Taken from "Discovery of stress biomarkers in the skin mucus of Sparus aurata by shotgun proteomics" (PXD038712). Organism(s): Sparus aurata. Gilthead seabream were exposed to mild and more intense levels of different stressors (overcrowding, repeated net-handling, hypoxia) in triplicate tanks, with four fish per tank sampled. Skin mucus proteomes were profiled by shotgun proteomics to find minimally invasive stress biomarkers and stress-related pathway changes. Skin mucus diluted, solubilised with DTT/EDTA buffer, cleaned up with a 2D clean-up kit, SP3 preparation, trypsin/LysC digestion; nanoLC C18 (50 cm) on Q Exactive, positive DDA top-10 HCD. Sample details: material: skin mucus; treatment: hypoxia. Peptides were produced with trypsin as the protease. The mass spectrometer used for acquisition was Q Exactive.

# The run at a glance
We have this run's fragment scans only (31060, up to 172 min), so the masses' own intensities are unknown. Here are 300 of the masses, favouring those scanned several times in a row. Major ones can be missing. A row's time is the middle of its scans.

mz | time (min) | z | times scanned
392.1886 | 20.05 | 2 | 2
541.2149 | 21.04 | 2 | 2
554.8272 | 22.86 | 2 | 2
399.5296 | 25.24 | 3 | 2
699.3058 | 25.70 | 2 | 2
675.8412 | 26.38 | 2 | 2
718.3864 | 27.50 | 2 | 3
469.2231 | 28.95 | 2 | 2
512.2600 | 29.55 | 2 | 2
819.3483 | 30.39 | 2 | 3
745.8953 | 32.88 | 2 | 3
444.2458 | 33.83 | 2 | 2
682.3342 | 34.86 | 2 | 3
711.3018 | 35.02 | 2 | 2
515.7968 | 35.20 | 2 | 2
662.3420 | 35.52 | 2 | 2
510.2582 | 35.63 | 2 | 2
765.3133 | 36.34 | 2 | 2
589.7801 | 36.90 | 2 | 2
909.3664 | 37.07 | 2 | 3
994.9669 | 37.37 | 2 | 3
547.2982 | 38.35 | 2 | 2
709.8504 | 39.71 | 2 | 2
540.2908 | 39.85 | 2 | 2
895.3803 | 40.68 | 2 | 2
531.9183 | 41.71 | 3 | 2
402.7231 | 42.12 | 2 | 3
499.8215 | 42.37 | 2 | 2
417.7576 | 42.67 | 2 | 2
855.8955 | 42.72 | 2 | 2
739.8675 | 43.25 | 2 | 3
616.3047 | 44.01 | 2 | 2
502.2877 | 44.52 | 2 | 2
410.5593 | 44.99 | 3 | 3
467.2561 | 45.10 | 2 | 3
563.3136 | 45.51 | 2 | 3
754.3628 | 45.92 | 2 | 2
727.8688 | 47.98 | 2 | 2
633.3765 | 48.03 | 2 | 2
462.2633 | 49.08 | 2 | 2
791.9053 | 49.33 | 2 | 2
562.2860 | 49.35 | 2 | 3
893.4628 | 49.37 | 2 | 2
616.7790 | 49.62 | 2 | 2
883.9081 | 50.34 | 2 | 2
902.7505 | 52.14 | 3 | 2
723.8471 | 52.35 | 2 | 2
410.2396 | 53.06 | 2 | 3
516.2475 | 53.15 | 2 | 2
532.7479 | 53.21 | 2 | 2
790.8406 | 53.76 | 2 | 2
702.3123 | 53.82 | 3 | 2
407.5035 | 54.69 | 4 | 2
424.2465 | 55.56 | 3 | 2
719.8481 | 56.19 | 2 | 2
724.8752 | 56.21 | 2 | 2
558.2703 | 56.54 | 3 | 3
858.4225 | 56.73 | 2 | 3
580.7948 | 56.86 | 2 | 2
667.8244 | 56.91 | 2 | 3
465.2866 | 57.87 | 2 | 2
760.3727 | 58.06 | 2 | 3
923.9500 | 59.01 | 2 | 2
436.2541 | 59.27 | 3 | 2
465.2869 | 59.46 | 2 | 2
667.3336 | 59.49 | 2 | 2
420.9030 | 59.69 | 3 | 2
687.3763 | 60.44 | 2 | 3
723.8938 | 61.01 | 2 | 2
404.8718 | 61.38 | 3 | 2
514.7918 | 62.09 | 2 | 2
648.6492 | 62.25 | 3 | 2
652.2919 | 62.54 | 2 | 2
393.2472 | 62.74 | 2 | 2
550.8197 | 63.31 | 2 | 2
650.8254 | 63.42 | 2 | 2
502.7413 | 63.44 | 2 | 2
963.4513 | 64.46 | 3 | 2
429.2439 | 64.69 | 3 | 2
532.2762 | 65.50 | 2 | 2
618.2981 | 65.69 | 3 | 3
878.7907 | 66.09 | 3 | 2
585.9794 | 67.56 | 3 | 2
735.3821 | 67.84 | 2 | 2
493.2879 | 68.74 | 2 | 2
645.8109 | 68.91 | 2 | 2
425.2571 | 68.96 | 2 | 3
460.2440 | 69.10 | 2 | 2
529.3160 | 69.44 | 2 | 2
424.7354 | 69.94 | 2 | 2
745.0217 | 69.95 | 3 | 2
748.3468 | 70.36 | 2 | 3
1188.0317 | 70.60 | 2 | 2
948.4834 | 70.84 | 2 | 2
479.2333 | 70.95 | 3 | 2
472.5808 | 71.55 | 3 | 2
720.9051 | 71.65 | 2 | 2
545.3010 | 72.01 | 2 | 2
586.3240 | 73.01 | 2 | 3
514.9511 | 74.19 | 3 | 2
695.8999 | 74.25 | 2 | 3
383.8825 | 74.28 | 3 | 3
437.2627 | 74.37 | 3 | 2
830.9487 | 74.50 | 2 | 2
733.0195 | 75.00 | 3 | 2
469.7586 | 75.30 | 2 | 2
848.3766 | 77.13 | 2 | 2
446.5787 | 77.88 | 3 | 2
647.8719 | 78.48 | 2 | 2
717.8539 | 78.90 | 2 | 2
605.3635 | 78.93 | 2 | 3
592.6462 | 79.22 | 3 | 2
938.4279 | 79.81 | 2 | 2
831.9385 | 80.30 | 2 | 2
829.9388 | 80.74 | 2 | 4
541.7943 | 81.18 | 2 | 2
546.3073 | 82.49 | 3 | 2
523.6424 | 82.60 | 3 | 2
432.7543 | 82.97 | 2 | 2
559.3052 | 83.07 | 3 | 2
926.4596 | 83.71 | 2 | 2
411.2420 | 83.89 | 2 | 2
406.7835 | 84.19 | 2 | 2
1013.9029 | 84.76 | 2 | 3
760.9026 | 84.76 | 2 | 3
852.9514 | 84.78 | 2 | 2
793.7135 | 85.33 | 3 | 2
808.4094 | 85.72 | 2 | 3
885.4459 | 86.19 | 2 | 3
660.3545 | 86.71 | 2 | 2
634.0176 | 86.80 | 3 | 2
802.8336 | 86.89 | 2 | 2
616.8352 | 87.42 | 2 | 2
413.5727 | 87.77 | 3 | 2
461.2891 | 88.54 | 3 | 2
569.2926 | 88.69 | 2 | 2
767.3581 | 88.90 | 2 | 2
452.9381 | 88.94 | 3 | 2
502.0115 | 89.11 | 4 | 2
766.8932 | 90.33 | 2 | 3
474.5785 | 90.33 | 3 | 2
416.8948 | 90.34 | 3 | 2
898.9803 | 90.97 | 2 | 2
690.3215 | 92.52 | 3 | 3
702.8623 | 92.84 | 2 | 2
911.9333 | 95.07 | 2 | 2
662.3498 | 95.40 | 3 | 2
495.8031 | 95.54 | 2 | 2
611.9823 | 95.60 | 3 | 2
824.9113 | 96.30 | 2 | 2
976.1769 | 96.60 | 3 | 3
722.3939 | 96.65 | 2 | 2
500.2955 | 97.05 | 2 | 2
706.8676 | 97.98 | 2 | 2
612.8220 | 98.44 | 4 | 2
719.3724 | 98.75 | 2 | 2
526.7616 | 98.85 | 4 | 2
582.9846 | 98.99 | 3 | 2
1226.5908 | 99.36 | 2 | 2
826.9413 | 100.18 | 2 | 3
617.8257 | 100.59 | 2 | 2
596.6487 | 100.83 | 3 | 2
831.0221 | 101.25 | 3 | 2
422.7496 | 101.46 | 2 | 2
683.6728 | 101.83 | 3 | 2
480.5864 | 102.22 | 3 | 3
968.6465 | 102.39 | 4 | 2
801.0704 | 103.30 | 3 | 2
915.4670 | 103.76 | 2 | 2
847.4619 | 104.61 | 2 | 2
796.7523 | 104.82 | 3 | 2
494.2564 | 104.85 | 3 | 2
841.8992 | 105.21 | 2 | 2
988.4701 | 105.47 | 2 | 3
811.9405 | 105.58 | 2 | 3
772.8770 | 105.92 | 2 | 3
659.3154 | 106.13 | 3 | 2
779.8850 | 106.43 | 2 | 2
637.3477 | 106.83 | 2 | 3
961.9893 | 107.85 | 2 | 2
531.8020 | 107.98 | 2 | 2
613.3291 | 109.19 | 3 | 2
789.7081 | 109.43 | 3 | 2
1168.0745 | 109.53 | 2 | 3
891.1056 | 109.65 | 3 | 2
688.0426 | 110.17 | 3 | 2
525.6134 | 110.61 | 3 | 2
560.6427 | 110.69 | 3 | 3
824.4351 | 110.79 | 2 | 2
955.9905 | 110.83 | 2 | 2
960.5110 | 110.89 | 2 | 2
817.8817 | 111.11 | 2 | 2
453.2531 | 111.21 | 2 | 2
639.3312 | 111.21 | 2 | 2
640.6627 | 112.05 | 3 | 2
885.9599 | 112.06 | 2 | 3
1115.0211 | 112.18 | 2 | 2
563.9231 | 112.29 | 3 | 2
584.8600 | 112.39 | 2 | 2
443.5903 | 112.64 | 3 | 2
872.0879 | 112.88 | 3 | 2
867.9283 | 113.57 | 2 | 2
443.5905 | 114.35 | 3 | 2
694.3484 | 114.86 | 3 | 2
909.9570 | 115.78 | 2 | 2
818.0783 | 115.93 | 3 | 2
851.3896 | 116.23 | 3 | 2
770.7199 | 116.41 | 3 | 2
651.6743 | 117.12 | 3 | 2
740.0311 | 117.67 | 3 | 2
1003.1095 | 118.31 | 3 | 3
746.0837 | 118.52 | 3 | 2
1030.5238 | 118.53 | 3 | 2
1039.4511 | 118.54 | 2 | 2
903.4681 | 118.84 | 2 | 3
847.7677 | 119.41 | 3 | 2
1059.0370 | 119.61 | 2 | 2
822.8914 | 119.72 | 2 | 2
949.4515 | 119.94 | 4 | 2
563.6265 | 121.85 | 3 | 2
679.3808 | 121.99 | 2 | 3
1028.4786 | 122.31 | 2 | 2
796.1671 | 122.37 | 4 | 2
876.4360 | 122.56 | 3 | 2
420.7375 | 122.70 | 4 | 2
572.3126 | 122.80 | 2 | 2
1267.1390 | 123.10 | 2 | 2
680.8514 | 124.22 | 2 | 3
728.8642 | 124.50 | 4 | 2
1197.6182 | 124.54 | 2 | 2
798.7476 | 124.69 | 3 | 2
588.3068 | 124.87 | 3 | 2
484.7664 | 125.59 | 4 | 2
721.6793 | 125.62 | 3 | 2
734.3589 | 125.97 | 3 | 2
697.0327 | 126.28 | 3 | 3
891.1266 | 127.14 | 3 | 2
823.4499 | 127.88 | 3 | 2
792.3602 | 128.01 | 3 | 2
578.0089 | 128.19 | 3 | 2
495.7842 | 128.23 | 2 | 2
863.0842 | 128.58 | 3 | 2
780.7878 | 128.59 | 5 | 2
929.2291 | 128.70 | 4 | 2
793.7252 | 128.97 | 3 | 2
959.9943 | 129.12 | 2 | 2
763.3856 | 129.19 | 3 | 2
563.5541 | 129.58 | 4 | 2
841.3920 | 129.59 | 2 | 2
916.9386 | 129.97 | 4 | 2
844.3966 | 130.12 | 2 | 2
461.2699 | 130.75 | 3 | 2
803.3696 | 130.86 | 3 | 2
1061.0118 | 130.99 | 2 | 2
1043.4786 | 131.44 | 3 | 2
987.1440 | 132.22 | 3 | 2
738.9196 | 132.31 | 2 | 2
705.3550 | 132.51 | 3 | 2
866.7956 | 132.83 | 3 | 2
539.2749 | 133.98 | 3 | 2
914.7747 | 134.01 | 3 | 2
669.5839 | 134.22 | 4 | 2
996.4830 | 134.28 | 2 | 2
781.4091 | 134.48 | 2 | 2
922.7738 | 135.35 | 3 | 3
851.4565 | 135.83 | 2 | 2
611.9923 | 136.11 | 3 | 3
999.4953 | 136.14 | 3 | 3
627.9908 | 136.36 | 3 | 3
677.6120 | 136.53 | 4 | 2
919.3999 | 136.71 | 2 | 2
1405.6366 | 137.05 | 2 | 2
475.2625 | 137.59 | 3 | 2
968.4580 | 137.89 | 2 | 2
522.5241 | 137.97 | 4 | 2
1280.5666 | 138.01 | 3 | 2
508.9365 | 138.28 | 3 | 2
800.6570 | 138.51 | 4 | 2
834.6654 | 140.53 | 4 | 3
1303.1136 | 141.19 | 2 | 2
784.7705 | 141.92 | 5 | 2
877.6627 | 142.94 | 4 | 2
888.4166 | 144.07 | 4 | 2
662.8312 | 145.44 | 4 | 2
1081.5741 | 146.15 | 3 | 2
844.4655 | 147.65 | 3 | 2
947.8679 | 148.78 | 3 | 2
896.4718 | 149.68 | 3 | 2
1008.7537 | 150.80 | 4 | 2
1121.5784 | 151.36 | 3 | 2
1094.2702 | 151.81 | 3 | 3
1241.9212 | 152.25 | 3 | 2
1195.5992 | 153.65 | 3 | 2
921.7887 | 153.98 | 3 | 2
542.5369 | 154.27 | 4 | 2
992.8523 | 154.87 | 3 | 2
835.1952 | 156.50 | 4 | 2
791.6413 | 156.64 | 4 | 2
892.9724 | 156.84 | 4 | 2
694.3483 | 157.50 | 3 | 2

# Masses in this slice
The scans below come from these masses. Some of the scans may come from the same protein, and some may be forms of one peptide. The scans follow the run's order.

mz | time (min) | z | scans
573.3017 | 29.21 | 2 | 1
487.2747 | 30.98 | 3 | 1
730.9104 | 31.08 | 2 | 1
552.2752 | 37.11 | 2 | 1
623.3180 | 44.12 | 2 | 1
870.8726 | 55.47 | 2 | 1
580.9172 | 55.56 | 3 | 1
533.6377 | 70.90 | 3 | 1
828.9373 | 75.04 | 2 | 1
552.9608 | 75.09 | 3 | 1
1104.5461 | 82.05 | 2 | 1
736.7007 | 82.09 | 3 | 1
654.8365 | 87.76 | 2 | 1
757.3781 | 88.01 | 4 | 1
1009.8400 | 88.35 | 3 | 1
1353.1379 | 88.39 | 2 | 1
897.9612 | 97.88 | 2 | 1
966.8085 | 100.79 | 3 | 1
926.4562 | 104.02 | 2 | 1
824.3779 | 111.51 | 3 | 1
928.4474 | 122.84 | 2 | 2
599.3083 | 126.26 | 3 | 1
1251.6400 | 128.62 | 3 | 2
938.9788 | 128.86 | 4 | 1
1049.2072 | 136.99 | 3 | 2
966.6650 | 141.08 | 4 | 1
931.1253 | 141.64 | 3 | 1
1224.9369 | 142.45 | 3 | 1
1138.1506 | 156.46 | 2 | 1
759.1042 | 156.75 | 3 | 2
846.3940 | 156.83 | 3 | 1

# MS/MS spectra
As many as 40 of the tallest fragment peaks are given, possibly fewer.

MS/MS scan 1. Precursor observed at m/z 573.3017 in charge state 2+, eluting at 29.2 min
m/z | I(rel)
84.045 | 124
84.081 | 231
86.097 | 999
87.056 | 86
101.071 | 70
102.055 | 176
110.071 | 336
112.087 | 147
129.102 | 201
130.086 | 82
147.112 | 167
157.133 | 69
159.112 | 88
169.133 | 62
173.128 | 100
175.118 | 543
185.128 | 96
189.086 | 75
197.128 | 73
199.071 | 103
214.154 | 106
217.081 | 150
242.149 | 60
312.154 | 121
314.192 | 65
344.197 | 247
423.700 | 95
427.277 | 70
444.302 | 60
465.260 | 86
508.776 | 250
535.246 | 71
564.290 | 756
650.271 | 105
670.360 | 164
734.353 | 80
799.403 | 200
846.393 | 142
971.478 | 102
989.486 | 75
Peak labels:
175.118 y1 +R
444.302 y3 +IR
344.197 y5(2+) +NE
465.260 y7(2+) +IE
508.776 y8(2+) +S
217.081 b2 +ES
971.478 b8
314.192 y2-NH3
427.277 y3-NH3
670.360 y5-NH3
799.403 y6-NH3
199.071 b2-H2O
312.154 b3-H2O
102.055 a1
189.086 a2
564.290 precursor-H2O(2+)
84.045 imm E-H2O
86.097 imm L/I
87.056 imm N
112.087 imm R-NH3
Candidate peptides:
  ESIENEIRR [very strong, 99%]

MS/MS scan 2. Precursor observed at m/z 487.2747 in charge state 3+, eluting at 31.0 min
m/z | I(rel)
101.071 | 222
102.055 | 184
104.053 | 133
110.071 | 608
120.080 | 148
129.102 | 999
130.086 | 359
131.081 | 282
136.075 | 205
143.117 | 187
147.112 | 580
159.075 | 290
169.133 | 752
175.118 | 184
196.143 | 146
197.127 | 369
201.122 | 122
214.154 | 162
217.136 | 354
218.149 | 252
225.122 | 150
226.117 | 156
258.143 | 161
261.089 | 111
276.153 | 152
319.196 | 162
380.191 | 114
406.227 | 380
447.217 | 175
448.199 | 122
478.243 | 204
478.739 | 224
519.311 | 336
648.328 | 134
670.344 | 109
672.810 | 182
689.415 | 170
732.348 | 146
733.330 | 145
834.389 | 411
Peak labels:
147.112 y1 +K
218.149 y2 +A
319.196 y3 +T
406.227 y4 +S
519.311 y5 +I
689.415 y7 +GI
159.075 b2 +TG
129.102 y1-H2O
130.086 y1-NH3
201.122 y2-NH3
131.081 a2
101.071 imm Q
102.055 imm E
Candidate peptides:
  TGINKQEGIISTAK [very strong, 99%]

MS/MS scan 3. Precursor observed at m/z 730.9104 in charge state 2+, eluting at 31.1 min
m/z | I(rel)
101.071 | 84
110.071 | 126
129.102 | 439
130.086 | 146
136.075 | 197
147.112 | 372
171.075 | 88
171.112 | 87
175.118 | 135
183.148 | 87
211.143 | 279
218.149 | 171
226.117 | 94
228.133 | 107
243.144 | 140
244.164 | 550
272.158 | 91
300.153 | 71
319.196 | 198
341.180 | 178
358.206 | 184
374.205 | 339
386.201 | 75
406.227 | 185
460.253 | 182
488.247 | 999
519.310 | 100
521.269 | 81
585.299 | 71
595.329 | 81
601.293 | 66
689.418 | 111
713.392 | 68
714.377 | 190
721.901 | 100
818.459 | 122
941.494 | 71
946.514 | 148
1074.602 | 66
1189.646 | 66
Peak labels:
147.112 y1 +K
218.149 y2 +A
319.196 y3 +T
406.227 y4 +S
519.310 y5 +I
689.418 y7 +GI
818.459 y8 +E
946.514 y9 +Q
1074.602 y10 +K
272.158 b3 +TGI
386.201 b4 +N
941.494 b9
129.102 y1-H2O
130.086 y1-NH3
244.164 a3
358.206 a4
300.153 internal EGI
101.071 imm Q
Candidate peptides:
  TGINKQEGIISTAK isolated at M+1 [very strong, 99%]

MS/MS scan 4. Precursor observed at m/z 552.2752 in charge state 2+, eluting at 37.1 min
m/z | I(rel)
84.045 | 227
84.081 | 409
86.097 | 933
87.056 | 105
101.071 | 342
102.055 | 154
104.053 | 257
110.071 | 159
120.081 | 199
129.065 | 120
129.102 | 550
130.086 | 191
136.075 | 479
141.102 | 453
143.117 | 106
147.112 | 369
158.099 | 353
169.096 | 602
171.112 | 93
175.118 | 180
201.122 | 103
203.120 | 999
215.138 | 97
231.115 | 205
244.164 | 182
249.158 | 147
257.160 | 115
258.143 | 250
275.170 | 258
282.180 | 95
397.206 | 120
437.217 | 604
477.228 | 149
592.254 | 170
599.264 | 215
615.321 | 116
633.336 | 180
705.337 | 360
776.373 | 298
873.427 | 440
Peak labels:
147.112 y1 +K
275.170 y2 +Q
477.228 y4 +SD
592.254 y5 +D
705.337 y6 +L
776.373 y7 +A
873.427 y8 +P
437.217 y8(2+)
231.115 b2 +MV
129.102 y1-H2O
130.086 y1-NH3
257.160 y2-H2O
258.143 y2-NH3
203.120 a2
141.102 internal PA-CO
169.096 internal PA
282.180 internal PAL
397.206 internal PALD
599.264 internal PALDSD
84.045 imm Q-NH3
84.081 imm K-NH3
86.097 imm L/I
101.071 imm Q
104.053 imm M
Candidate peptides:
  MVPALDSDQK [very strong, 99%]

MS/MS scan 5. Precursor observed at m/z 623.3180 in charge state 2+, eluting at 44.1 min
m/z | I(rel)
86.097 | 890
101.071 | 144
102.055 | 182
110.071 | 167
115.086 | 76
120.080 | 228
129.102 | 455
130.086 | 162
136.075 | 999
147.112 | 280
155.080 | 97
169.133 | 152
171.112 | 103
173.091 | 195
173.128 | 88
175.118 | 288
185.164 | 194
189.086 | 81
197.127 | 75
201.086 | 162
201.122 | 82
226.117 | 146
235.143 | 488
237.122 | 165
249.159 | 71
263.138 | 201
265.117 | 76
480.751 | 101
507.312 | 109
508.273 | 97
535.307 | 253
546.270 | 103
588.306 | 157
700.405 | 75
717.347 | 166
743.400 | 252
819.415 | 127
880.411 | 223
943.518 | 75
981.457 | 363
Peak labels:
147.112 y1 +K
201.086 b2 +EA
129.102 y1-H2O
130.086 y1-NH3
201.122 y2-NH3
102.055 a1
173.091 a2
86.097 imm L/I
101.071 imm Q
Candidate peptides:
  EAADTLQAVEAK [weak, 60%]
  TEPVDSETVIR [very weak, 10%]
Different peptides fit this precursor.

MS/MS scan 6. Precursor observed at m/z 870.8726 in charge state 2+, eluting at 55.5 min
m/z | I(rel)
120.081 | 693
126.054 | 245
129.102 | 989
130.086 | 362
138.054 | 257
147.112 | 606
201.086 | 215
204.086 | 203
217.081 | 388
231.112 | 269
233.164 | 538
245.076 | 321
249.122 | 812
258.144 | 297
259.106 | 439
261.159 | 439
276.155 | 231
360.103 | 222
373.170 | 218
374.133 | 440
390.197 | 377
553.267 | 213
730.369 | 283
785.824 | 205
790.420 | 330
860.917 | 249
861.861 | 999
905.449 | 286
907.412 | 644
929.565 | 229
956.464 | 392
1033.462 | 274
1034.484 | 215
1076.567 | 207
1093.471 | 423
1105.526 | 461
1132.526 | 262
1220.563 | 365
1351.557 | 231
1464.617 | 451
Peak labels:
147.112 y1 +K
276.155 y2 +E
390.197 y3 +N
790.420 y6 +RMI
905.449 y7 +D
1034.484 y8 +E
1105.526 y9 +A
553.267 y9(2+)
1220.563 y10 +D
1464.617 y12 +DE
129.102 y1-H2O
130.086 y1-NH3
258.144 y2-H2O
373.170 y3-NH3
259.106 b2-H2O
374.133 b3-H2O
249.122 a2
861.861 precursor-H2O(2+)
201.086 internal AE
217.081 internal DE-CO
245.076 internal DE
360.103 internal DED
120.081 imm F
Candidate peptides:
  EFDEDAEDRMINEK [very strong, 99%]

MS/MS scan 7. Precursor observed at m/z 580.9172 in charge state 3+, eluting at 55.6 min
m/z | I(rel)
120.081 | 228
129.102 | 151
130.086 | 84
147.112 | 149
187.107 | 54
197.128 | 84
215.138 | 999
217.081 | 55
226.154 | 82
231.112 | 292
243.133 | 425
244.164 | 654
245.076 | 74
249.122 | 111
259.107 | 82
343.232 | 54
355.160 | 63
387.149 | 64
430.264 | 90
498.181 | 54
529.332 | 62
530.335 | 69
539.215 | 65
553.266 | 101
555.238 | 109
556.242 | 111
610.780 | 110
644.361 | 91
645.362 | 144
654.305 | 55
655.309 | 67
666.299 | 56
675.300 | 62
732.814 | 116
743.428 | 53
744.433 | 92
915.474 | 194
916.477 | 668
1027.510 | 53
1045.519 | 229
Peak labels:
147.112 y1 +K
553.266 y9(2+)
610.780 y10(2+) +D
675.300 y11(2+) +E
732.814 y12(2+) +D
129.102 y1-H2O
130.086 y1-NH3
666.299 y11-H2O(2+)
259.107 b2-H2O
249.122 a2
120.081 imm F
Candidate peptides:
  EFDEDAEDRMINEK [strong, 90%]

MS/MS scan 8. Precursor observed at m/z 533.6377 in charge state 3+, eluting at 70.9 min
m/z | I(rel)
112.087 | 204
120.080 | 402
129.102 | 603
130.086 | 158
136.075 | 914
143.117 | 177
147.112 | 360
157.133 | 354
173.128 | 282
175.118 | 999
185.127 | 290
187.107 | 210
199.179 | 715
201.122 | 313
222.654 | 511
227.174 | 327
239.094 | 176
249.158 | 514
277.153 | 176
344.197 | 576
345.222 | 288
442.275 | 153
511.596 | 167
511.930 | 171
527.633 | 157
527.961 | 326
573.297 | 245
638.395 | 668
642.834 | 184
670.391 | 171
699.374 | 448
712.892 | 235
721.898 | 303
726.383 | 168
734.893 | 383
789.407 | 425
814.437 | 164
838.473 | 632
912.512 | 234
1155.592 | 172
Compared with scan 1, this peptide measures about 453.30 Da heavier. The peaks in common include that scan's y1 and y5(2+). Shifted by that mass: that scan's b2 to 670.391 (b6 here).
Peak labels:
175.118 y1 +R
222.654 y3(2+) +IR
344.197 y5(2+) +NE
573.297 y9(2+)
185.127 b2 +LA
670.391 b6
912.512 b8 +IE
1155.592 b10 +NE
712.892 b12(2+) +IR
642.834 y10-NH3(2+)
699.374 y11-NH3(2+)
734.893 y12-NH3(2+)
157.133 a2
527.633 precursor-H2O(3+)
527.961 precursor-NH3(3+)
112.087 imm R-NH3
Candidate peptides:
  LAIRESIENEIRR [very strong, 99%]
Apparently also in the isolation window: LIAEPVPGIR [z=2] - b2 227.174, y3 345.222, y4 442.275, y6 638.395, y8 838.473

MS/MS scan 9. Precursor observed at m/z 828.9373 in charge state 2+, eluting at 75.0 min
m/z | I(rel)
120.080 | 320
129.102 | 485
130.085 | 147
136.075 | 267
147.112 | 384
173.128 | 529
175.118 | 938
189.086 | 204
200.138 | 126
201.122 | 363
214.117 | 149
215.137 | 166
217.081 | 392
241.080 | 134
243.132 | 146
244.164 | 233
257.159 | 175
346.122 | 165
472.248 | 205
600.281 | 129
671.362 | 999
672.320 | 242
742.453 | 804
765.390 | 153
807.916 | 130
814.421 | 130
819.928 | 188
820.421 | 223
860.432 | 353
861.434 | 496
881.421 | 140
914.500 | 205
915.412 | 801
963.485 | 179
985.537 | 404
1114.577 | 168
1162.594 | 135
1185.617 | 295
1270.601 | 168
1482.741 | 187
Peak labels:
175.118 y1 +R
742.453 y7
914.500 y9 +GD
985.537 y10 +A
1114.577 y11 +E
1185.617 y12 +A
671.362 y13(2+) +R
201.122 b2 +SL
472.248 b4 +DR
915.412 b9
600.281 b12(2+) +NLG
1270.601 b13 +A
1482.741 b15 +LV
257.159 y2-NH3
173.128 a2
819.928 precursor-H2O(2+)
820.421 precursor-NH3(2+)
Candidate peptides:
  SLDRAEAGDNLGALVR [very strong, 99%]

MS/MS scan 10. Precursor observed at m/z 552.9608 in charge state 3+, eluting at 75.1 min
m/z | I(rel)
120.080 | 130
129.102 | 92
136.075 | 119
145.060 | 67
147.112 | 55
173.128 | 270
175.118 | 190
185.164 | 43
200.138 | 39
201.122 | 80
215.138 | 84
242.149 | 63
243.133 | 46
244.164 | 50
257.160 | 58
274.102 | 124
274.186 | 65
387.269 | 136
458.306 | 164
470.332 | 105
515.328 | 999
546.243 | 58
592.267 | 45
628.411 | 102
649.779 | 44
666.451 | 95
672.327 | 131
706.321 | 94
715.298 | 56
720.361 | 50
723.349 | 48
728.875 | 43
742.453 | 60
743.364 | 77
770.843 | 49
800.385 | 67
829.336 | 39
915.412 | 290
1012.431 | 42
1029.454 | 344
The same neutral mass as scan 9, at another charge and at about the same time. Shared peaks include scan 9's b2, b9, y1 and y7.
Peak labels:
175.118 y1 +R
274.186 y2 +V
387.269 y3 +L
458.306 y4 +A
515.328 y5 +G
628.411 y6 +L
742.453 y7 +N
728.875 y14(2+)
201.122 b2 +SL
672.327 b6
743.364 b7 +A
800.385 b8 +G
915.412 b9 +D
1029.454 b10 +N
257.160 y2-NH3
720.361 y14-NH3(2+)
1012.431 b10-NH3
173.128 a2
242.149 internal LGA
Candidate peptides:
  SLDRAEAGDNLGALVR [very strong, 99%]

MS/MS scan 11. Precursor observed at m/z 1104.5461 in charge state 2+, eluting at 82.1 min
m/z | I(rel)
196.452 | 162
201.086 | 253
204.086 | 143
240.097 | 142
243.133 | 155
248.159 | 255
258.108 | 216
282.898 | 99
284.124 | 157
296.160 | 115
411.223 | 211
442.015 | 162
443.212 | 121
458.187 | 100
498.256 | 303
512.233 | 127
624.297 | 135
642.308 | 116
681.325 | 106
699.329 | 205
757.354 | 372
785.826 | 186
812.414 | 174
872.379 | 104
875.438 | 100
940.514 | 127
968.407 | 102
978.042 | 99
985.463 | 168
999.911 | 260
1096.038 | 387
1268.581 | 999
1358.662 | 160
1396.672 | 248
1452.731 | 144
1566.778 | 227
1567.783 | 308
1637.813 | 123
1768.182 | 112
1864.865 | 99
Peak labels:
248.159 y2 +TK
411.223 y3 +Y
498.256 y4 +S
757.354 y6 +C[+57.0215]V
872.379 y7 +D
985.463 y8 +I
1268.581 y11 +PAD
1396.672 y12 +K
1566.778 y14 +GL
1637.813 y15 +A
201.086 b2 +EA
443.212 b4 +LE
642.308 b6 +QA
699.329 b7 +G
812.414 b8 +L
940.514 b9 +K
296.160 b3-H2O
624.297 b6-H2O
681.325 b7-H2O
1096.038 precursor-NH3(2+)
240.097 internal EQ-H2O
243.133 internal LE
258.108 internal EQ
284.124 internal PAD
512.233 internal PADID
1567.783 y14 M+1
Candidate peptides:
  EALEQAGLKPADIDC[+57.0215]VSYTK [very strong, 99%]

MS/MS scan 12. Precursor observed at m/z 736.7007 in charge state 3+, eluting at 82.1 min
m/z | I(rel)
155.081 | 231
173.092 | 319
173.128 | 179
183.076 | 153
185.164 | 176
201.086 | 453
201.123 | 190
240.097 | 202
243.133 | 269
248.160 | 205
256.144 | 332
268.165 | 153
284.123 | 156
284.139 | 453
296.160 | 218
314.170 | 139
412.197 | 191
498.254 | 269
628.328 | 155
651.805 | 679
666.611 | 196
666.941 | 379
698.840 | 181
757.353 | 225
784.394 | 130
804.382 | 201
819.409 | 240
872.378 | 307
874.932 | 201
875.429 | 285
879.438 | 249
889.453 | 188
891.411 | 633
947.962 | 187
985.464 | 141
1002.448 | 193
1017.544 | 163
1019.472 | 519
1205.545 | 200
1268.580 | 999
The same neutral mass as scan 11, at another charge and at about the same time. Shared peaks include scan 11's b2, y2, y4, y6, y7, y8 and y11.
Peak labels:
248.160 y2 +TK
498.254 y4 +SY
757.353 y6 +C[+57.0215]V
872.378 y7 +D
985.464 y8 +I
1268.580 y11 +PAD
698.840 y12(2+) +K
819.409 y15(2+) +AGL
947.962 y17(2+) +EQ
201.086 b2 +EA
314.170 b3 +L
874.932 y16-NH3(2+)
183.076 b2-H2O
296.160 b3-H2O
173.092 a2
284.123 internal PAD
875.429 y16-NH3(2+) M+1
Candidate peptides:
  EALEQAGLKPADIDC[+57.0215]VSYTK [very strong, 99%]
Apparently also in the isolation window: GLPWQSSDQDIAR [z=2] - b3 268.165, y7 804.382, y8 891.411, y9 1019.472, y10 1205.545

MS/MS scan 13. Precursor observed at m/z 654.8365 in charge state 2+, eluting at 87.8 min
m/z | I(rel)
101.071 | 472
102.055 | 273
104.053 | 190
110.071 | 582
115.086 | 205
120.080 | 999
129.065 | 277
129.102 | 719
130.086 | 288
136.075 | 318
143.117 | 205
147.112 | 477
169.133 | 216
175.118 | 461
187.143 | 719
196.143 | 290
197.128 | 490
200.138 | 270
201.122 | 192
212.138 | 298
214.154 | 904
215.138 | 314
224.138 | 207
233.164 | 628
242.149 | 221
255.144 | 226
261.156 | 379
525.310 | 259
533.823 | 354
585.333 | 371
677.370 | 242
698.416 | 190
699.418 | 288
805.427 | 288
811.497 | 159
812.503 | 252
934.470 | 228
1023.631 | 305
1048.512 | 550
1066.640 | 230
Peak labels:
175.118 y1 +R
677.370 y5
805.427 y6 +Q
934.470 y7 +E
1048.512 y8 +N
261.156 b2 +IF
233.164 a2
101.071 imm Q
102.055 imm E
120.080 imm F
Candidate peptides:
  IFNEQNFLQR [very strong, 99%]

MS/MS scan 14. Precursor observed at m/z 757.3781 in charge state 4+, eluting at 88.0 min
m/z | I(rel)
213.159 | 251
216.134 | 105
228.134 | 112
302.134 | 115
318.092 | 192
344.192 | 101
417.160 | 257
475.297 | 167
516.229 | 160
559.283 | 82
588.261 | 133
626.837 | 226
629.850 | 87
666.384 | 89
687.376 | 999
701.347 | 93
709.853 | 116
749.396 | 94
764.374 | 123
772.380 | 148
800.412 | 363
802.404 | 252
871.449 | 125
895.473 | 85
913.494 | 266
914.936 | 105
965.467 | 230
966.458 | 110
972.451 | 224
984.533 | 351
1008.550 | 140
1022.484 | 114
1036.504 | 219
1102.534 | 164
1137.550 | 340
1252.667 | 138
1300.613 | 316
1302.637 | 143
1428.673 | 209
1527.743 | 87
Peak labels:
475.297 y4
687.376 y6 +PD
344.192 y6(2+)
802.404 y7 +D
965.467 y8 +Y
1036.504 y9 +A
1137.550 y10 +T
1300.613 y11 +Y
1428.673 y12 +Q
1527.743 y13 +V
764.374 y13(2+)
914.936 y16(2+) +SDV
972.451 y17(2+) +D
213.159 b2 +LV
800.412 b7
913.494 b8 +L
984.533 b9 +A
216.134 internal SK
228.134 internal VQ
302.134 internal VDS
318.092 internal DSD
417.160 internal VDSD
Candidate peptides:
  LVSKQEDLAVDSDVVQYTAYDPDTARK [very strong, 99%]

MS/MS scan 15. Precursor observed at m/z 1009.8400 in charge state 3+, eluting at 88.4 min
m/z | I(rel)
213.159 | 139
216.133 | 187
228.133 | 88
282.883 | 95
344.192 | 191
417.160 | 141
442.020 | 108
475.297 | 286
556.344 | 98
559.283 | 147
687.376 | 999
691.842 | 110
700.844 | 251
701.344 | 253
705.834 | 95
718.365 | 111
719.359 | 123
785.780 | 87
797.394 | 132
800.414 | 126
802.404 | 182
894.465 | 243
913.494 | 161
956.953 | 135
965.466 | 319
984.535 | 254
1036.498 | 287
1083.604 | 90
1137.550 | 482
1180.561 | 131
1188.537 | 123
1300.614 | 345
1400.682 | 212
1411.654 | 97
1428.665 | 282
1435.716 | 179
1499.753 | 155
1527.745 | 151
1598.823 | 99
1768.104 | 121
Peak labels:
475.297 y4
687.376 y6 +PD
344.192 y6(2+)
802.404 y7 +D
965.466 y8 +Y
1036.498 y9 +A
1137.550 y10 +T
1300.614 y11 +Y
1428.665 y12 +Q
1527.745 y13 +V
213.159 b2 +LV
556.344 b5 +SKQ
800.414 b7 +ED
913.494 b8 +L
984.535 b9 +A
1083.604 b10 +V
1400.682 b13 +DSD
700.844 b13(2+)
1499.753 b14 +V
1598.823 b15 +V
1411.654 y12-NH3
705.834 y12-H2O(2+)
691.842 b13-H2O(2+)
216.133 internal SK
228.133 internal VQ
417.160 internal VDSD
701.344 b13(2+) M+1
Candidate peptides:
  LVSKQEDLAVDSDVVQYTAYDPDTARK isolated at M+1 [very strong, 99%]

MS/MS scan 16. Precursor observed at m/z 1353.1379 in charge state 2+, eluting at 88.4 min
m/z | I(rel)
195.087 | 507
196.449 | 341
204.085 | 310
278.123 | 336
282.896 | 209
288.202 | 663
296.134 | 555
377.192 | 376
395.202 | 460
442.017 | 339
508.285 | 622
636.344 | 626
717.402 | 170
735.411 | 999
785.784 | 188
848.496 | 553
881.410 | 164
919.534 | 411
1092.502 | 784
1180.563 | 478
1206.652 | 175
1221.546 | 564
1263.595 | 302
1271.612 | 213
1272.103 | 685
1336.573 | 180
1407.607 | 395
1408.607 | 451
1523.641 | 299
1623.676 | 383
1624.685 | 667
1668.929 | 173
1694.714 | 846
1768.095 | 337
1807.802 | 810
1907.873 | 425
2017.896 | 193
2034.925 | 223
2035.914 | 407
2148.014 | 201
Peak labels:
195.087 b2 +GH
296.134 b3 +T
395.202 b4 +V
508.285 b5 +I
636.344 b6 +Q
735.411 b7 +V
848.496 b8 +L
919.534 b9 +A
1206.652 b12 +TDA
278.123 b3-H2O
377.192 b4-H2O
717.402 b7-H2O
2035.914 b19-NH3
Candidate peptides:
  GHTVIQVLATDADEPNNYNSDLRY [strong, 90%]

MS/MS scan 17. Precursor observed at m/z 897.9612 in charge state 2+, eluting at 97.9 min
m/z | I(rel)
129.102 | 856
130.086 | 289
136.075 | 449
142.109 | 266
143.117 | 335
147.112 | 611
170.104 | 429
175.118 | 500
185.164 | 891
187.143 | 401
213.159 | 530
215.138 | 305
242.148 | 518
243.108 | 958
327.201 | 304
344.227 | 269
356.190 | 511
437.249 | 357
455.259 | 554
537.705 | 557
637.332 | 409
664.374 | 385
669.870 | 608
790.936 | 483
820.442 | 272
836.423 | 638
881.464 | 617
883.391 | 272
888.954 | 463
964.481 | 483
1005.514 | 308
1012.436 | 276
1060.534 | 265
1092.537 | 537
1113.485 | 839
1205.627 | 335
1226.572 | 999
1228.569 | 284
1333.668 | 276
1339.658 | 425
Peak labels:
147.112 y1 +K
637.332 y6
883.391 y8 +MD
1012.436 y9 +E
1113.485 y10 +T
1226.572 y11 +L
1339.658 y12 +I
213.159 b2 +VI
327.201 b3 +N
455.259 b4 +Q
129.102 y1-H2O
130.086 y1-NH3
344.227 y3-H2O
437.249 b4-H2O
185.164 a2
356.190 internal INQ
Candidate peptides:
  VINQILTEMDGMSSKK isolated at M+1 [very strong, 99%]

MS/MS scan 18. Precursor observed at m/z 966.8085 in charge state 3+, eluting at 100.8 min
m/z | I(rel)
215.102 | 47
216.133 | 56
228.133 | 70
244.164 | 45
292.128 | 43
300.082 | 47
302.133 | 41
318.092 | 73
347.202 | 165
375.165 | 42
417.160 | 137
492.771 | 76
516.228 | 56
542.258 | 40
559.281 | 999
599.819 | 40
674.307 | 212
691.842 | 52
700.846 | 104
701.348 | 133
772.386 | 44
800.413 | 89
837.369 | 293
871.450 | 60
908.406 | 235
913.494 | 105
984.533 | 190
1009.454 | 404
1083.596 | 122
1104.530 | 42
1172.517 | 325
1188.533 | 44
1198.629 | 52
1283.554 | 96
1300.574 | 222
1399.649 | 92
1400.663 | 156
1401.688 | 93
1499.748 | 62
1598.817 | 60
Against scan 14, this peptide measures about 128.08 Da lighter. Shared peaks include that scan's b7, b8 and b9. Shifted by that mass: scan 14's y8 to 837.369 (y7 here), y9 to 908.406 (y8 here), y10 to 1009.454 (y9 here), y11 to 1172.517 (y10 here), y12 to 1300.574 (y11 here).
Peak labels:
347.202 y3 +TAR
559.281 y5 +PD
674.307 y6 +D
837.369 y7 +Y
908.406 y8 +A
1009.454 y9 +T
1172.517 y10 +Y
1300.574 y11 +Q
1399.649 y12 +V
800.413 b7
913.494 b8 +L
984.533 b9 +A
492.771 b9(2+)
1083.596 b10 +V
1198.629 b11 +D
599.819 b11(2+)
700.846 b13(2+) +SD
1499.748 b14 +V
1598.817 b15 +V
542.258 y5-NH3
1283.554 y11-NH3
691.842 b13-H2O(2+)
1104.530 b20-NH3(2+)
215.102 internal VD
216.133 internal SK
228.133 internal VQ
292.128 internal QY
300.082 internal DSD-H2O
302.133 internal VDS
318.092 internal DSD
417.160 internal VDSD
701.348 b13(2+) M+1
1400.663 y12 M+1
Candidate peptides:
  LVSKQEDLAVDSDVVQYTAYDPDTAR [very strong, 99%]

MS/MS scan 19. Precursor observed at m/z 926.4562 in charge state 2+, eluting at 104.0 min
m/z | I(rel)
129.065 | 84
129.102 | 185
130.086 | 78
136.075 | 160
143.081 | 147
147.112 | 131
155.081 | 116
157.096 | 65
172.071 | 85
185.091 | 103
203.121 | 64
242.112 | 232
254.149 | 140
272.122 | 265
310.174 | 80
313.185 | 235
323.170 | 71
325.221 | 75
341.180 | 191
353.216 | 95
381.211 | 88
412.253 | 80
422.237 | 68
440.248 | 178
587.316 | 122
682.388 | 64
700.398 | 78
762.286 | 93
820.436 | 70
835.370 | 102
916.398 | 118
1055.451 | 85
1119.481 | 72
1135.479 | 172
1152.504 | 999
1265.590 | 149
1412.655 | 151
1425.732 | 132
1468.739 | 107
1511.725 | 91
Peak labels:
147.112 y1 +K
835.370 y8
1055.451 y10 +GY
1152.504 y11 +P
1265.590 y12 +L
1412.655 y13 +F
1511.725 y14 +V
185.091 b2 +SP
242.112 b3 +G
341.180 b4 +V
440.248 b5 +V
587.316 b6 +F
700.398 b7 +L
129.102 y1-H2O
130.086 y1-NH3
1135.479 y11-NH3
323.170 b4-H2O
422.237 b5-H2O
682.388 b7-H2O
157.096 a2
313.185 a4
412.253 a5
155.081 internal PG
172.071 internal NG
254.149 internal PGV
353.216 internal PGVV
136.075 imm Y
Candidate peptides:
  SPGVVFLPGYGSNMNGQK [very strong, 99%]

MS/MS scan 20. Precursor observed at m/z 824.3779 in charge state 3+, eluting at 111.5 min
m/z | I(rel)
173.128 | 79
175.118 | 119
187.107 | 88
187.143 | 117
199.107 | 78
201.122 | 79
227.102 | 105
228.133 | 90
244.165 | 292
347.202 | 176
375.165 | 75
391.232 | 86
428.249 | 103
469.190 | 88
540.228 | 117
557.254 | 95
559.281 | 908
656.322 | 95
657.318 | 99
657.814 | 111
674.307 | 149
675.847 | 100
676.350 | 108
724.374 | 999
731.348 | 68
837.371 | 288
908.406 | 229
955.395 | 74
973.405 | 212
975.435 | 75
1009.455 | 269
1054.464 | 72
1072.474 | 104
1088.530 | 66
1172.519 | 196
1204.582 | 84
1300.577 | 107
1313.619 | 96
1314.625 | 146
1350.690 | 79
Against scan 18, the neutral mass is about 427.29 Da lighter. Shared peaks include scan 18's y3, y5, y6, y7, y8, y9, y10 and y11. Shifted by that mass: that scan's b9 to 557.254 (b5 here), b14 to 1072.474 (b10 here).
Peak labels:
175.118 y1 +R
347.202 y3 +TA
559.281 y5 +PD
674.307 y6 +D
837.371 y7 +Y
908.406 y8 +A
1009.455 y9 +T
1172.519 y10 +Y
1300.577 y11 +Q
557.254 b5
656.322 b6 +V
973.405 b9 +DSD
1072.474 b10 +V
469.190 b4-NH3
540.228 b5-NH3
955.395 b9-H2O
1054.464 b10-H2O
228.133 internal VQ
Candidate peptides:
  QEDLAVDSDVVQYTAYDPDTAR [very strong, 99%]

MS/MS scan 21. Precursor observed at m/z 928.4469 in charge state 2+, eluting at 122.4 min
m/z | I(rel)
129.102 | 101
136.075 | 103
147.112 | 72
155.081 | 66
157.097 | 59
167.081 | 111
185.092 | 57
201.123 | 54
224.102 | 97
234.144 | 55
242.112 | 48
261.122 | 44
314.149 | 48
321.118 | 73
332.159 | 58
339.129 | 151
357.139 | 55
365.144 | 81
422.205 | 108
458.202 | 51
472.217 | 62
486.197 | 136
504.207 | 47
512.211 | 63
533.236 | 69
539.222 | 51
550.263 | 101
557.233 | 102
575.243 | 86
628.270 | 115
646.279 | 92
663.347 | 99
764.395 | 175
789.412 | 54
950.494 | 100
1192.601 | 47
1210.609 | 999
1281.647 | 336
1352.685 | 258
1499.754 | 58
Peak labels:
147.112 y1 +K
234.144 y2 +S
422.205 y4 +GM
550.263 y5 +Q
663.347 y6 +L
764.395 y7 +T
950.494 y9 +SV
1210.609 y11 +PY
1281.647 y12 +A
1352.685 y13 +A
1499.754 y14 +F
357.139 b4
504.207 b5 +F
575.243 b6 +A
646.279 b7 +A
129.102 y1-H2O
533.236 y5-NH3
1192.601 y11-H2O
339.129 b4-H2O
486.197 b5-H2O
557.233 b6-H2O
628.270 b7-H2O
242.112 a3
155.081 internal GP
157.097 internal PS-CO
167.081 internal PS-H2O
185.092 internal PS
201.123 internal VT
261.122 internal PY
314.149 internal PSF-H2O
332.159 internal PSF
136.075 imm Y
Candidate peptides:
  DGPSFAAPYSVTLQGMSK [very strong, 99%]

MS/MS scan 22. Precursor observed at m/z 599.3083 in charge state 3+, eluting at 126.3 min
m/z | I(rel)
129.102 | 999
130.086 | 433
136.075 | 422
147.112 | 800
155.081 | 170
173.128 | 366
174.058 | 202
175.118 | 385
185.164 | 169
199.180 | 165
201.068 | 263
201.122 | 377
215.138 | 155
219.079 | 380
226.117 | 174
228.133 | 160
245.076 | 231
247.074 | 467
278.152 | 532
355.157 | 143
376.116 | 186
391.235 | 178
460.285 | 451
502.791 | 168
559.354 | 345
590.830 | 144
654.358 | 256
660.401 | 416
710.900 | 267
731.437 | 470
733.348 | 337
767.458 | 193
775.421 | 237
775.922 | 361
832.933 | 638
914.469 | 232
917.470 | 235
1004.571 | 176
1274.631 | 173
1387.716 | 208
Peak labels:
147.112 y1 +K
278.152 y2 +M
391.235 y3 +L
654.358 y11(2+)
710.900 y12(2+) +L
775.421 y13(2+) +E
832.933 y14(2+) +D
247.074 b2 +MD
376.116 b3 +E
129.102 y1-H2O
130.086 y1-NH3
219.079 a2
775.922 y13(2+) M+1
Candidate peptides:
  MDELQLFRGDTVLMK [very strong, 99%]
Apparently also in the isolation window: KYSPQEIAM[+15.9949]ATVTALR [z=3] - y1 175.118, y4 460.285, y5 559.354, y6 660.401, y7 731.437, b6 733.348, b8 917.470

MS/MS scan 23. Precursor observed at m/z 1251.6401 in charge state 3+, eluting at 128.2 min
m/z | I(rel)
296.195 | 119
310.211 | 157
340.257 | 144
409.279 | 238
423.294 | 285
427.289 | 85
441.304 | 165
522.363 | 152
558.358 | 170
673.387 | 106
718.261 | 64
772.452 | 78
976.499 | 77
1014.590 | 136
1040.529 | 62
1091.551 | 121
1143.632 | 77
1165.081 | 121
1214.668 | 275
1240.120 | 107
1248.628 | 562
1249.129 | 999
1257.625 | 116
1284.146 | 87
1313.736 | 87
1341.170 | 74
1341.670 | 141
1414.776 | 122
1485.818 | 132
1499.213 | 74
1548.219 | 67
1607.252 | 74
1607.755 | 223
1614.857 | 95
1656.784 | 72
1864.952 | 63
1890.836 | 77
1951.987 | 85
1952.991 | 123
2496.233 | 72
Peak labels:
558.358 y5
673.387 y6 +D
772.452 y7 +V
1014.590 y9 +NK
1143.632 y10 +E
1214.668 y11 +A
1313.736 y12 +V
1414.776 y13 +T
1485.818 y14 +A
1614.857 y15 +E
1864.952 y17 +SY
1951.987 y18 +S
976.499 y18(2+)
1040.529 y19(2+) +Q
2496.233 y23
1248.628 y23(2+)
1284.146 y24(2+) +A
1341.170 y25(2+) +N
1499.213 y28(2+) +SND
1607.252 y30(2+) +TD
1656.784 y31(2+) +V
340.257 b3 +IIL
441.304 b4 +T
1257.625 b12
1240.120 y23-NH3(2+)
1548.219 y29-NH3(2+)
423.294 b4-H2O
522.363 b5-H2O
427.289 internal ILTV
1249.129 y23(2+) M+1
1341.670 y25(2+) M+1
1607.755 y30(2+) M+1
1952.991 y18 M+1
Candidate peptides:
  IILTVTDSNDNAPAFTQSSYEATVAENKVDAQIVK [strong, 90%]

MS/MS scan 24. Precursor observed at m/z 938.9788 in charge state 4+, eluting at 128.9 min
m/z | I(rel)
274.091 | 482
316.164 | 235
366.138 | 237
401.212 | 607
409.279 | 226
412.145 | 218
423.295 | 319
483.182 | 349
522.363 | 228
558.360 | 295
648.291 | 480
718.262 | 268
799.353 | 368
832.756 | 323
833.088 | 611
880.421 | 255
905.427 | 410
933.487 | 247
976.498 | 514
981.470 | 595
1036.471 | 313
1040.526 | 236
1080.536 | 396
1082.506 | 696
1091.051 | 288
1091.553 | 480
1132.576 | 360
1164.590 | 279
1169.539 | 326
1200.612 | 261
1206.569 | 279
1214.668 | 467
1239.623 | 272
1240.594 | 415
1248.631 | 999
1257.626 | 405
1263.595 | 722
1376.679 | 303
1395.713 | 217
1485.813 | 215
The same neutral mass as scan 23, at another charge. Shared peaks include scan 23's b12, y5, y11, y14, y18(2+), y19(2+) and y23(2+).
Peak labels:
558.360 y5
1214.668 y11
1485.813 y14 +ATV
976.498 y18(2+)
1040.526 y19(2+) +Q
1091.051 y20(2+) +T
1164.590 y21(2+) +F
1248.631 y23(2+) +PA
832.756 y23(3+)
1257.626 b12
423.295 b4-H2O
522.363 b5-H2O
1239.623 b12-H2O
1240.594 b12-NH3
316.164 internal PAF
833.088 y23(3+) M+1
1091.553 y20(2+) M+1
Candidate peptides:
  IILTVTDSNDNAPAFTQSSYEATVAENKVDAQIVK [weak, 60%]

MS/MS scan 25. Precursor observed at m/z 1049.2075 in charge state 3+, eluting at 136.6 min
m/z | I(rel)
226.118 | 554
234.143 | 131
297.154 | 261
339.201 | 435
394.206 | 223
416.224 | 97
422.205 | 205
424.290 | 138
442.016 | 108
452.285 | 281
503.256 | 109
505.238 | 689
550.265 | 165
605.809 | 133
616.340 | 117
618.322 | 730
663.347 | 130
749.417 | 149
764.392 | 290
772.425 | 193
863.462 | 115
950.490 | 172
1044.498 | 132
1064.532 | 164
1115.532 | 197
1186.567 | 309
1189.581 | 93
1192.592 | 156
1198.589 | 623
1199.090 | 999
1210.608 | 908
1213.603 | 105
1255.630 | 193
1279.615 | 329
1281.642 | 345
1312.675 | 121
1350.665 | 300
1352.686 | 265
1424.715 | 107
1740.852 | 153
Peak labels:
234.143 y2 +SK
422.205 y4 +GM
550.265 y5 +Q
663.347 y6 +L
764.392 y7 +T
863.462 y8 +V
950.490 y9 +S
1210.608 y11 +PY
605.809 y11(2+)
1281.642 y12 +A
1352.686 y13 +A
1740.852 y17
1198.589 y23(2+)
749.417 b7
1192.592 y11-H2O
1189.581 y23-H2O(2+)
505.238 b5-H2O
618.322 b6-H2O
226.118 internal PQ
297.154 internal APQ
339.201 internal PQL
394.206 internal PAPQ
452.285 internal PQLL
1199.090 y23(2+) M+1
Candidate peptides:
  EPAPQLLPVTDKDGPSFAAPYSVTLQGMSK isolated at M+1 [strong, 90%]

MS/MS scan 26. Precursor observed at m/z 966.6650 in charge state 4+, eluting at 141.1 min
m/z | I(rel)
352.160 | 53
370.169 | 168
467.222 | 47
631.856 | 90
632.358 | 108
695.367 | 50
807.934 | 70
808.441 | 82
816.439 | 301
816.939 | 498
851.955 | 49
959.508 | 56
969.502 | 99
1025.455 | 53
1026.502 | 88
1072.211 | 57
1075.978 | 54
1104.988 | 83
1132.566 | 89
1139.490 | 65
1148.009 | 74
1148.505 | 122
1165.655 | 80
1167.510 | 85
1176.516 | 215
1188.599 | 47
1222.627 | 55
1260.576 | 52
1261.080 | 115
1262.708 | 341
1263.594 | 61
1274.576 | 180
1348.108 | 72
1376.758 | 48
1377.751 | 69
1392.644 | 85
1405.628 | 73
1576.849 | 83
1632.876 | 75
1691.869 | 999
Peak labels:
1025.455 b23(2+)
1075.978 b24(2+) +T
1148.009 b26(2+) +GS
1176.516 b27(2+) +G
1274.576 b29(2+) +PV
1348.108 b30(2+) +F
1139.490 b26-NH3(2+)
1167.510 b27-H2O(2+)
1148.505 b26(2+) M+1
Candidate peptides:
  GFGSFRFPSSAAGGSGPSHGSGGTGSGPVFNEDNDDDLYG [weak, 60%]

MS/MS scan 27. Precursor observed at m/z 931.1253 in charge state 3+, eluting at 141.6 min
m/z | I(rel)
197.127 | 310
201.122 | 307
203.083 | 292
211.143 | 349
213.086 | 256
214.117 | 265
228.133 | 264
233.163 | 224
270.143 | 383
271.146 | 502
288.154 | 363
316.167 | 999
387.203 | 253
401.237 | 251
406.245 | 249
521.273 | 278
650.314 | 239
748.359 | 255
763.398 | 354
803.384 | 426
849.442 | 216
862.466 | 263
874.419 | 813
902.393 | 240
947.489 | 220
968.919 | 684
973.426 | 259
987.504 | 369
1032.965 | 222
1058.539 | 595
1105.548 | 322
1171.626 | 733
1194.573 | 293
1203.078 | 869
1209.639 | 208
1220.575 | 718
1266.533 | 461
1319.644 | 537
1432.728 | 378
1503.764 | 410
Peak labels:
406.245 y3 +MKK
521.273 y4 +D
650.314 y5 +E
763.398 y6 +L
862.466 y7 +V
1105.548 y9 +NE
1220.575 y10 +D
1319.644 y11 +V
1432.728 y12 +L
1503.764 y13 +A
1203.078 y22(2+)
316.167 b3 +LAM
387.203 b4 +A
1194.573 y22-NH3(2+)
228.133 internal GGL
Candidate peptides:
  LAMAPDGNGGLYQALVDNEVLEDMKK [strong, 90%]

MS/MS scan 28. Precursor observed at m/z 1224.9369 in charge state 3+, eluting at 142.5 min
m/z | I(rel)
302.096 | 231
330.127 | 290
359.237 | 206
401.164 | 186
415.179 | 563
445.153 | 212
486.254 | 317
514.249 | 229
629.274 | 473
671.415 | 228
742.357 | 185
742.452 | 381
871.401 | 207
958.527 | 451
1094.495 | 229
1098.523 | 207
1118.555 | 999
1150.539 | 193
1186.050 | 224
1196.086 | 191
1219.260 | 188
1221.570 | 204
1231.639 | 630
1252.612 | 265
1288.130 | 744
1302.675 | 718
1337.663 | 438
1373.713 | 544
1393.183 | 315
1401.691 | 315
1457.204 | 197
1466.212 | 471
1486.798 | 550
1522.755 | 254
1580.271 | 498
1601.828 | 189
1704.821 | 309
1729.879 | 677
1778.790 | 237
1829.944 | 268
Peak labels:
359.237 y3 +AIR
671.415 y6 +ALQ
742.452 y7 +A
958.527 y9 +SE
1118.555 y10 +C[+57.0215]
1231.639 y11 +L
1302.675 y12 +A
1373.713 y13 +A
1486.798 y14 +L
1601.828 y15 +D
1729.879 y17 +GA
1252.612 y24(2+)
1288.130 y25(2+) +A
1337.663 y26(2+) +V
1401.691 y27(2+) +Q
1466.212 y28(2+) +E
1522.755 y29(2+) +L
1580.271 y30(2+) +D
415.179 b4
514.249 b5 +V
629.274 b6 +D
742.357 b7 +L
871.401 b8 +E
1098.523 b10 +QV
1150.539 b22(2+)
1186.050 b23(2+) +A
1221.570 b24(2+) +A
1393.183 y27-NH3(2+)
1457.204 y28-H2O(2+)
486.254 a5
1219.260 precursor-NH3(3+)
302.096 internal ADD
330.127 internal DDV
401.164 internal ADDV
445.153 internal DDVD
Candidate peptides:
  LADDVDLEQVANETHGHVGADLAALC[+57.0215]SEAALQAIR [very strong, 99%]

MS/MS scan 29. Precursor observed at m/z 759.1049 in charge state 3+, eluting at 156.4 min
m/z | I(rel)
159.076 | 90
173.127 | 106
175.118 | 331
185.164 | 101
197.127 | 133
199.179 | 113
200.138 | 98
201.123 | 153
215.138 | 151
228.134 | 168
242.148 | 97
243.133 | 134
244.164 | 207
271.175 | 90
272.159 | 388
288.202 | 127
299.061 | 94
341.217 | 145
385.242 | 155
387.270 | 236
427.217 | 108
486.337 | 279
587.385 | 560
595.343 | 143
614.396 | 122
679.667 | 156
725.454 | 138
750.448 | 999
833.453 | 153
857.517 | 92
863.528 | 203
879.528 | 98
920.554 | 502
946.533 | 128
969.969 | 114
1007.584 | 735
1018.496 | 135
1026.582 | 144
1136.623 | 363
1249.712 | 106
Peak labels:
175.118 y1 +R
288.202 y2 +L
387.270 y3 +V
486.337 y4 +V
587.385 y5 +T
750.448 y6 +Y
863.528 y7 +L
920.554 y8 +G
1007.584 y9 +S
1136.623 y10 +E
1249.712 y11 +L
159.076 b2 +TG
272.159 b3 +I
385.242 b4 +I
725.454 b7 +LNL
1026.582 b10 +ATE
271.175 y2-NH3
595.343 b6-NH3
879.528 b9-H2O
244.164 a3
173.127 internal TV-CO
200.138 internal LN-CO
201.123 internal TV
215.138 internal EL-CO
228.134 internal LN
243.133 internal EL
341.217 internal ILN
Candidate peptides:
  TGIILNLATELESGLYTVVLR [very strong, 99%]

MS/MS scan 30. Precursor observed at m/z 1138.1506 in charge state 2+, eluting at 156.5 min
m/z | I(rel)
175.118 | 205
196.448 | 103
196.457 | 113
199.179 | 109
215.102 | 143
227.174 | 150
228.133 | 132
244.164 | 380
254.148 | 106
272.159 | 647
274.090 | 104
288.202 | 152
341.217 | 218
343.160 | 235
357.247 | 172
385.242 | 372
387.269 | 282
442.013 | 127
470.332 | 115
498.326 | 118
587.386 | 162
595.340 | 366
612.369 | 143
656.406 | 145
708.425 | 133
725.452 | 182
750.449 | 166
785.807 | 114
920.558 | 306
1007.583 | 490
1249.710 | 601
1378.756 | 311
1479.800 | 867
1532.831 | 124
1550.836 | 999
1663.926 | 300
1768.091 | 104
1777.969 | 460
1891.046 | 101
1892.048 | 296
The same neutral mass as scan 29, at another charge and at about the same time. Shared peaks include that scan's y1, y2, y3, y5, y6, y8, y9 and y11.
Peak labels:
175.118 y1 +R
288.202 y2 +L
387.269 y3 +V
587.386 y5 +TV
750.449 y6 +Y
920.558 y8 +GL
1007.583 y9 +S
1249.710 y11 +LE
1378.756 y12 +E
1479.800 y13 +T
1550.836 y14 +A
1663.926 y15 +L
1777.969 y16 +N
1891.046 y17 +L
272.159 b3 +TGI
385.242 b4 +I
498.326 b5 +L
612.369 b6 +N
725.452 b7 +L
1532.831 y14-H2O
254.148 b3-H2O
595.340 b6-NH3
708.425 b7-NH3
244.164 a3
357.247 a4
470.332 a5
199.179 internal II-CO
227.174 internal II
228.133 internal LN
341.217 internal ILN
Candidate peptides:
  TGIILNLATELESGLYTVVLR [very strong, 99%]

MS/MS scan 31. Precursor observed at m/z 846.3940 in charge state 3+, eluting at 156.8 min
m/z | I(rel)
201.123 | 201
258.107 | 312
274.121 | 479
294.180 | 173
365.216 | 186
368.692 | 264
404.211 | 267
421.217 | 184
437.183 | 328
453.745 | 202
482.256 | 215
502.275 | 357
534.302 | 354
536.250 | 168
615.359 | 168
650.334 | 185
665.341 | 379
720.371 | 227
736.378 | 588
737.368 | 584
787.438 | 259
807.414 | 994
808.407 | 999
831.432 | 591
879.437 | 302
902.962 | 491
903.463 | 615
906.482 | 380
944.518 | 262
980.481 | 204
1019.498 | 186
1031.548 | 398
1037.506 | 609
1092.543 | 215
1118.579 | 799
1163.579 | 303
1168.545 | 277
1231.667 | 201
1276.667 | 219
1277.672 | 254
Peak labels: -
Candidate peptides: not identified

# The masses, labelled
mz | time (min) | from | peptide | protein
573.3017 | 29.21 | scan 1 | ESIENEIRR | VCP
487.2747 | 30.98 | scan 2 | TGINKQEGIISTAK | CDH1
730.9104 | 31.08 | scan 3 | TGINKQEGIISTAK isolated at M+1 | CDH1
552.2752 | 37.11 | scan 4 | MVPALDSDQK | UAP1L1
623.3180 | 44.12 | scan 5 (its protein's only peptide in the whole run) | EAADTLQAVEAK (uncertain) | XPOT, if the peptide is right (rests on one peptide)
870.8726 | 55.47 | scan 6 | EFDEDAEDRMINEK | SEPTIN9
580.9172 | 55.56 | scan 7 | EFDEDAEDRMINEK | SEPTIN9
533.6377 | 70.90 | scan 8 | LAIRESIENEIRR | VCP
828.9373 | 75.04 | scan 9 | SLDRAEAGDNLGALVR | TUFM
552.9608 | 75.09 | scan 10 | SLDRAEAGDNLGALVR | TUFM
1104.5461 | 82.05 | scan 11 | EALEQAGLKPADIDC[+57.0215]VSYTK | OSGEP
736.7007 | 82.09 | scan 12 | EALEQAGLKPADIDC[+57.0215]VSYTK | OSGEP
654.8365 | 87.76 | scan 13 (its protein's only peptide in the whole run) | IFNEQNFLQR | vrk3 (rests on one peptide)
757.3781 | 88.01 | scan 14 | LVSKQEDLAVDSDVVQYTAYDPDTARK | CDH1
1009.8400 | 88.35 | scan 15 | LVSKQEDLAVDSDVVQYTAYDPDTARK isolated at M+1 | CDH1
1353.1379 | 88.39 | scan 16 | GHTVIQVLATDADEPNNYNSDLRY | CDH1
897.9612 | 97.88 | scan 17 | VINQILTEMDGMSSKK isolated at M+1 | VCP
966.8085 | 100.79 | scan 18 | LVSKQEDLAVDSDVVQYTAYDPDTAR | CDH1
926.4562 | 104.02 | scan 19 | SPGVVFLPGYGSNMNGQK | ABHD10
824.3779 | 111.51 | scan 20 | QEDLAVDSDVVQYTAYDPDTAR | CDH1
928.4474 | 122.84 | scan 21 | DGPSFAAPYSVTLQGMSK | CDH1
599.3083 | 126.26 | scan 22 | MDELQLFRGDTVLMK | VCP
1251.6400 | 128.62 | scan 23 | IILTVTDSNDNAPAFTQSSYEATVAENKVDAQIVK | CDH1
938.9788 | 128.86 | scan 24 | IILTVTDSNDNAPAFTQSSYEATVAENKVDAQIVK (uncertain) | CDH1, if the peptide is right
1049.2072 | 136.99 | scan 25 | EPAPQLLPVTDKDGPSFAAPYSVTLQGMSK isolated at M+1 | CDH1
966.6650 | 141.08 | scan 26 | GFGSFRFPSSAAGGSGPSHGSGGTGSGPVFNEDNDDDLYG (uncertain) | VCP, if the peptide is right
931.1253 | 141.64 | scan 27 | LAMAPDGNGGLYQALVDNEVLEDMKK | UAP1L1
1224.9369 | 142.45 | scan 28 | LADDVDLEQVANETHGHVGADLAALC[+57.0215]SEAALQAIR | VCP
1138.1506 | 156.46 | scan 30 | TGIILNLATELESGLYTVVLR | CDH1
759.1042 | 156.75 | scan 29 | TGIILNLATELESGLYTVVLR | CDH1
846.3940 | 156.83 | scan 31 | not assigned | -

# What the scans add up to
- Scans 1, 8, 17, 22 and 28: 5 peptides of Transitional endoplasmic reticulum ATPase (VCP, A0A671VWG5). These scans cover residues 46-60, 390-424, 600-615 and 697-709 of its 806 residues. Scan 26 may belong here too.
- Scans 2, 3, 14, 15, 16, 18, 20, 21, 23, 25, 29 and 30: 9 peptides of Cadherin-1 (CDH1, A0A0E3DBY0). These scans cover residues 302-325, 384-418, 451-464, 516-542, 629-658 and 670-690 of its 902 residues. Scan 24 may belong here too.
- Scans 4 and 27: 2 peptides of UDP-N-acetylglucosamine pyrophosphorylase 1, like 1 (UAP1L1, A0A671YFM0). These scans cover residues 198-207 and 216-241 of its 502 residues.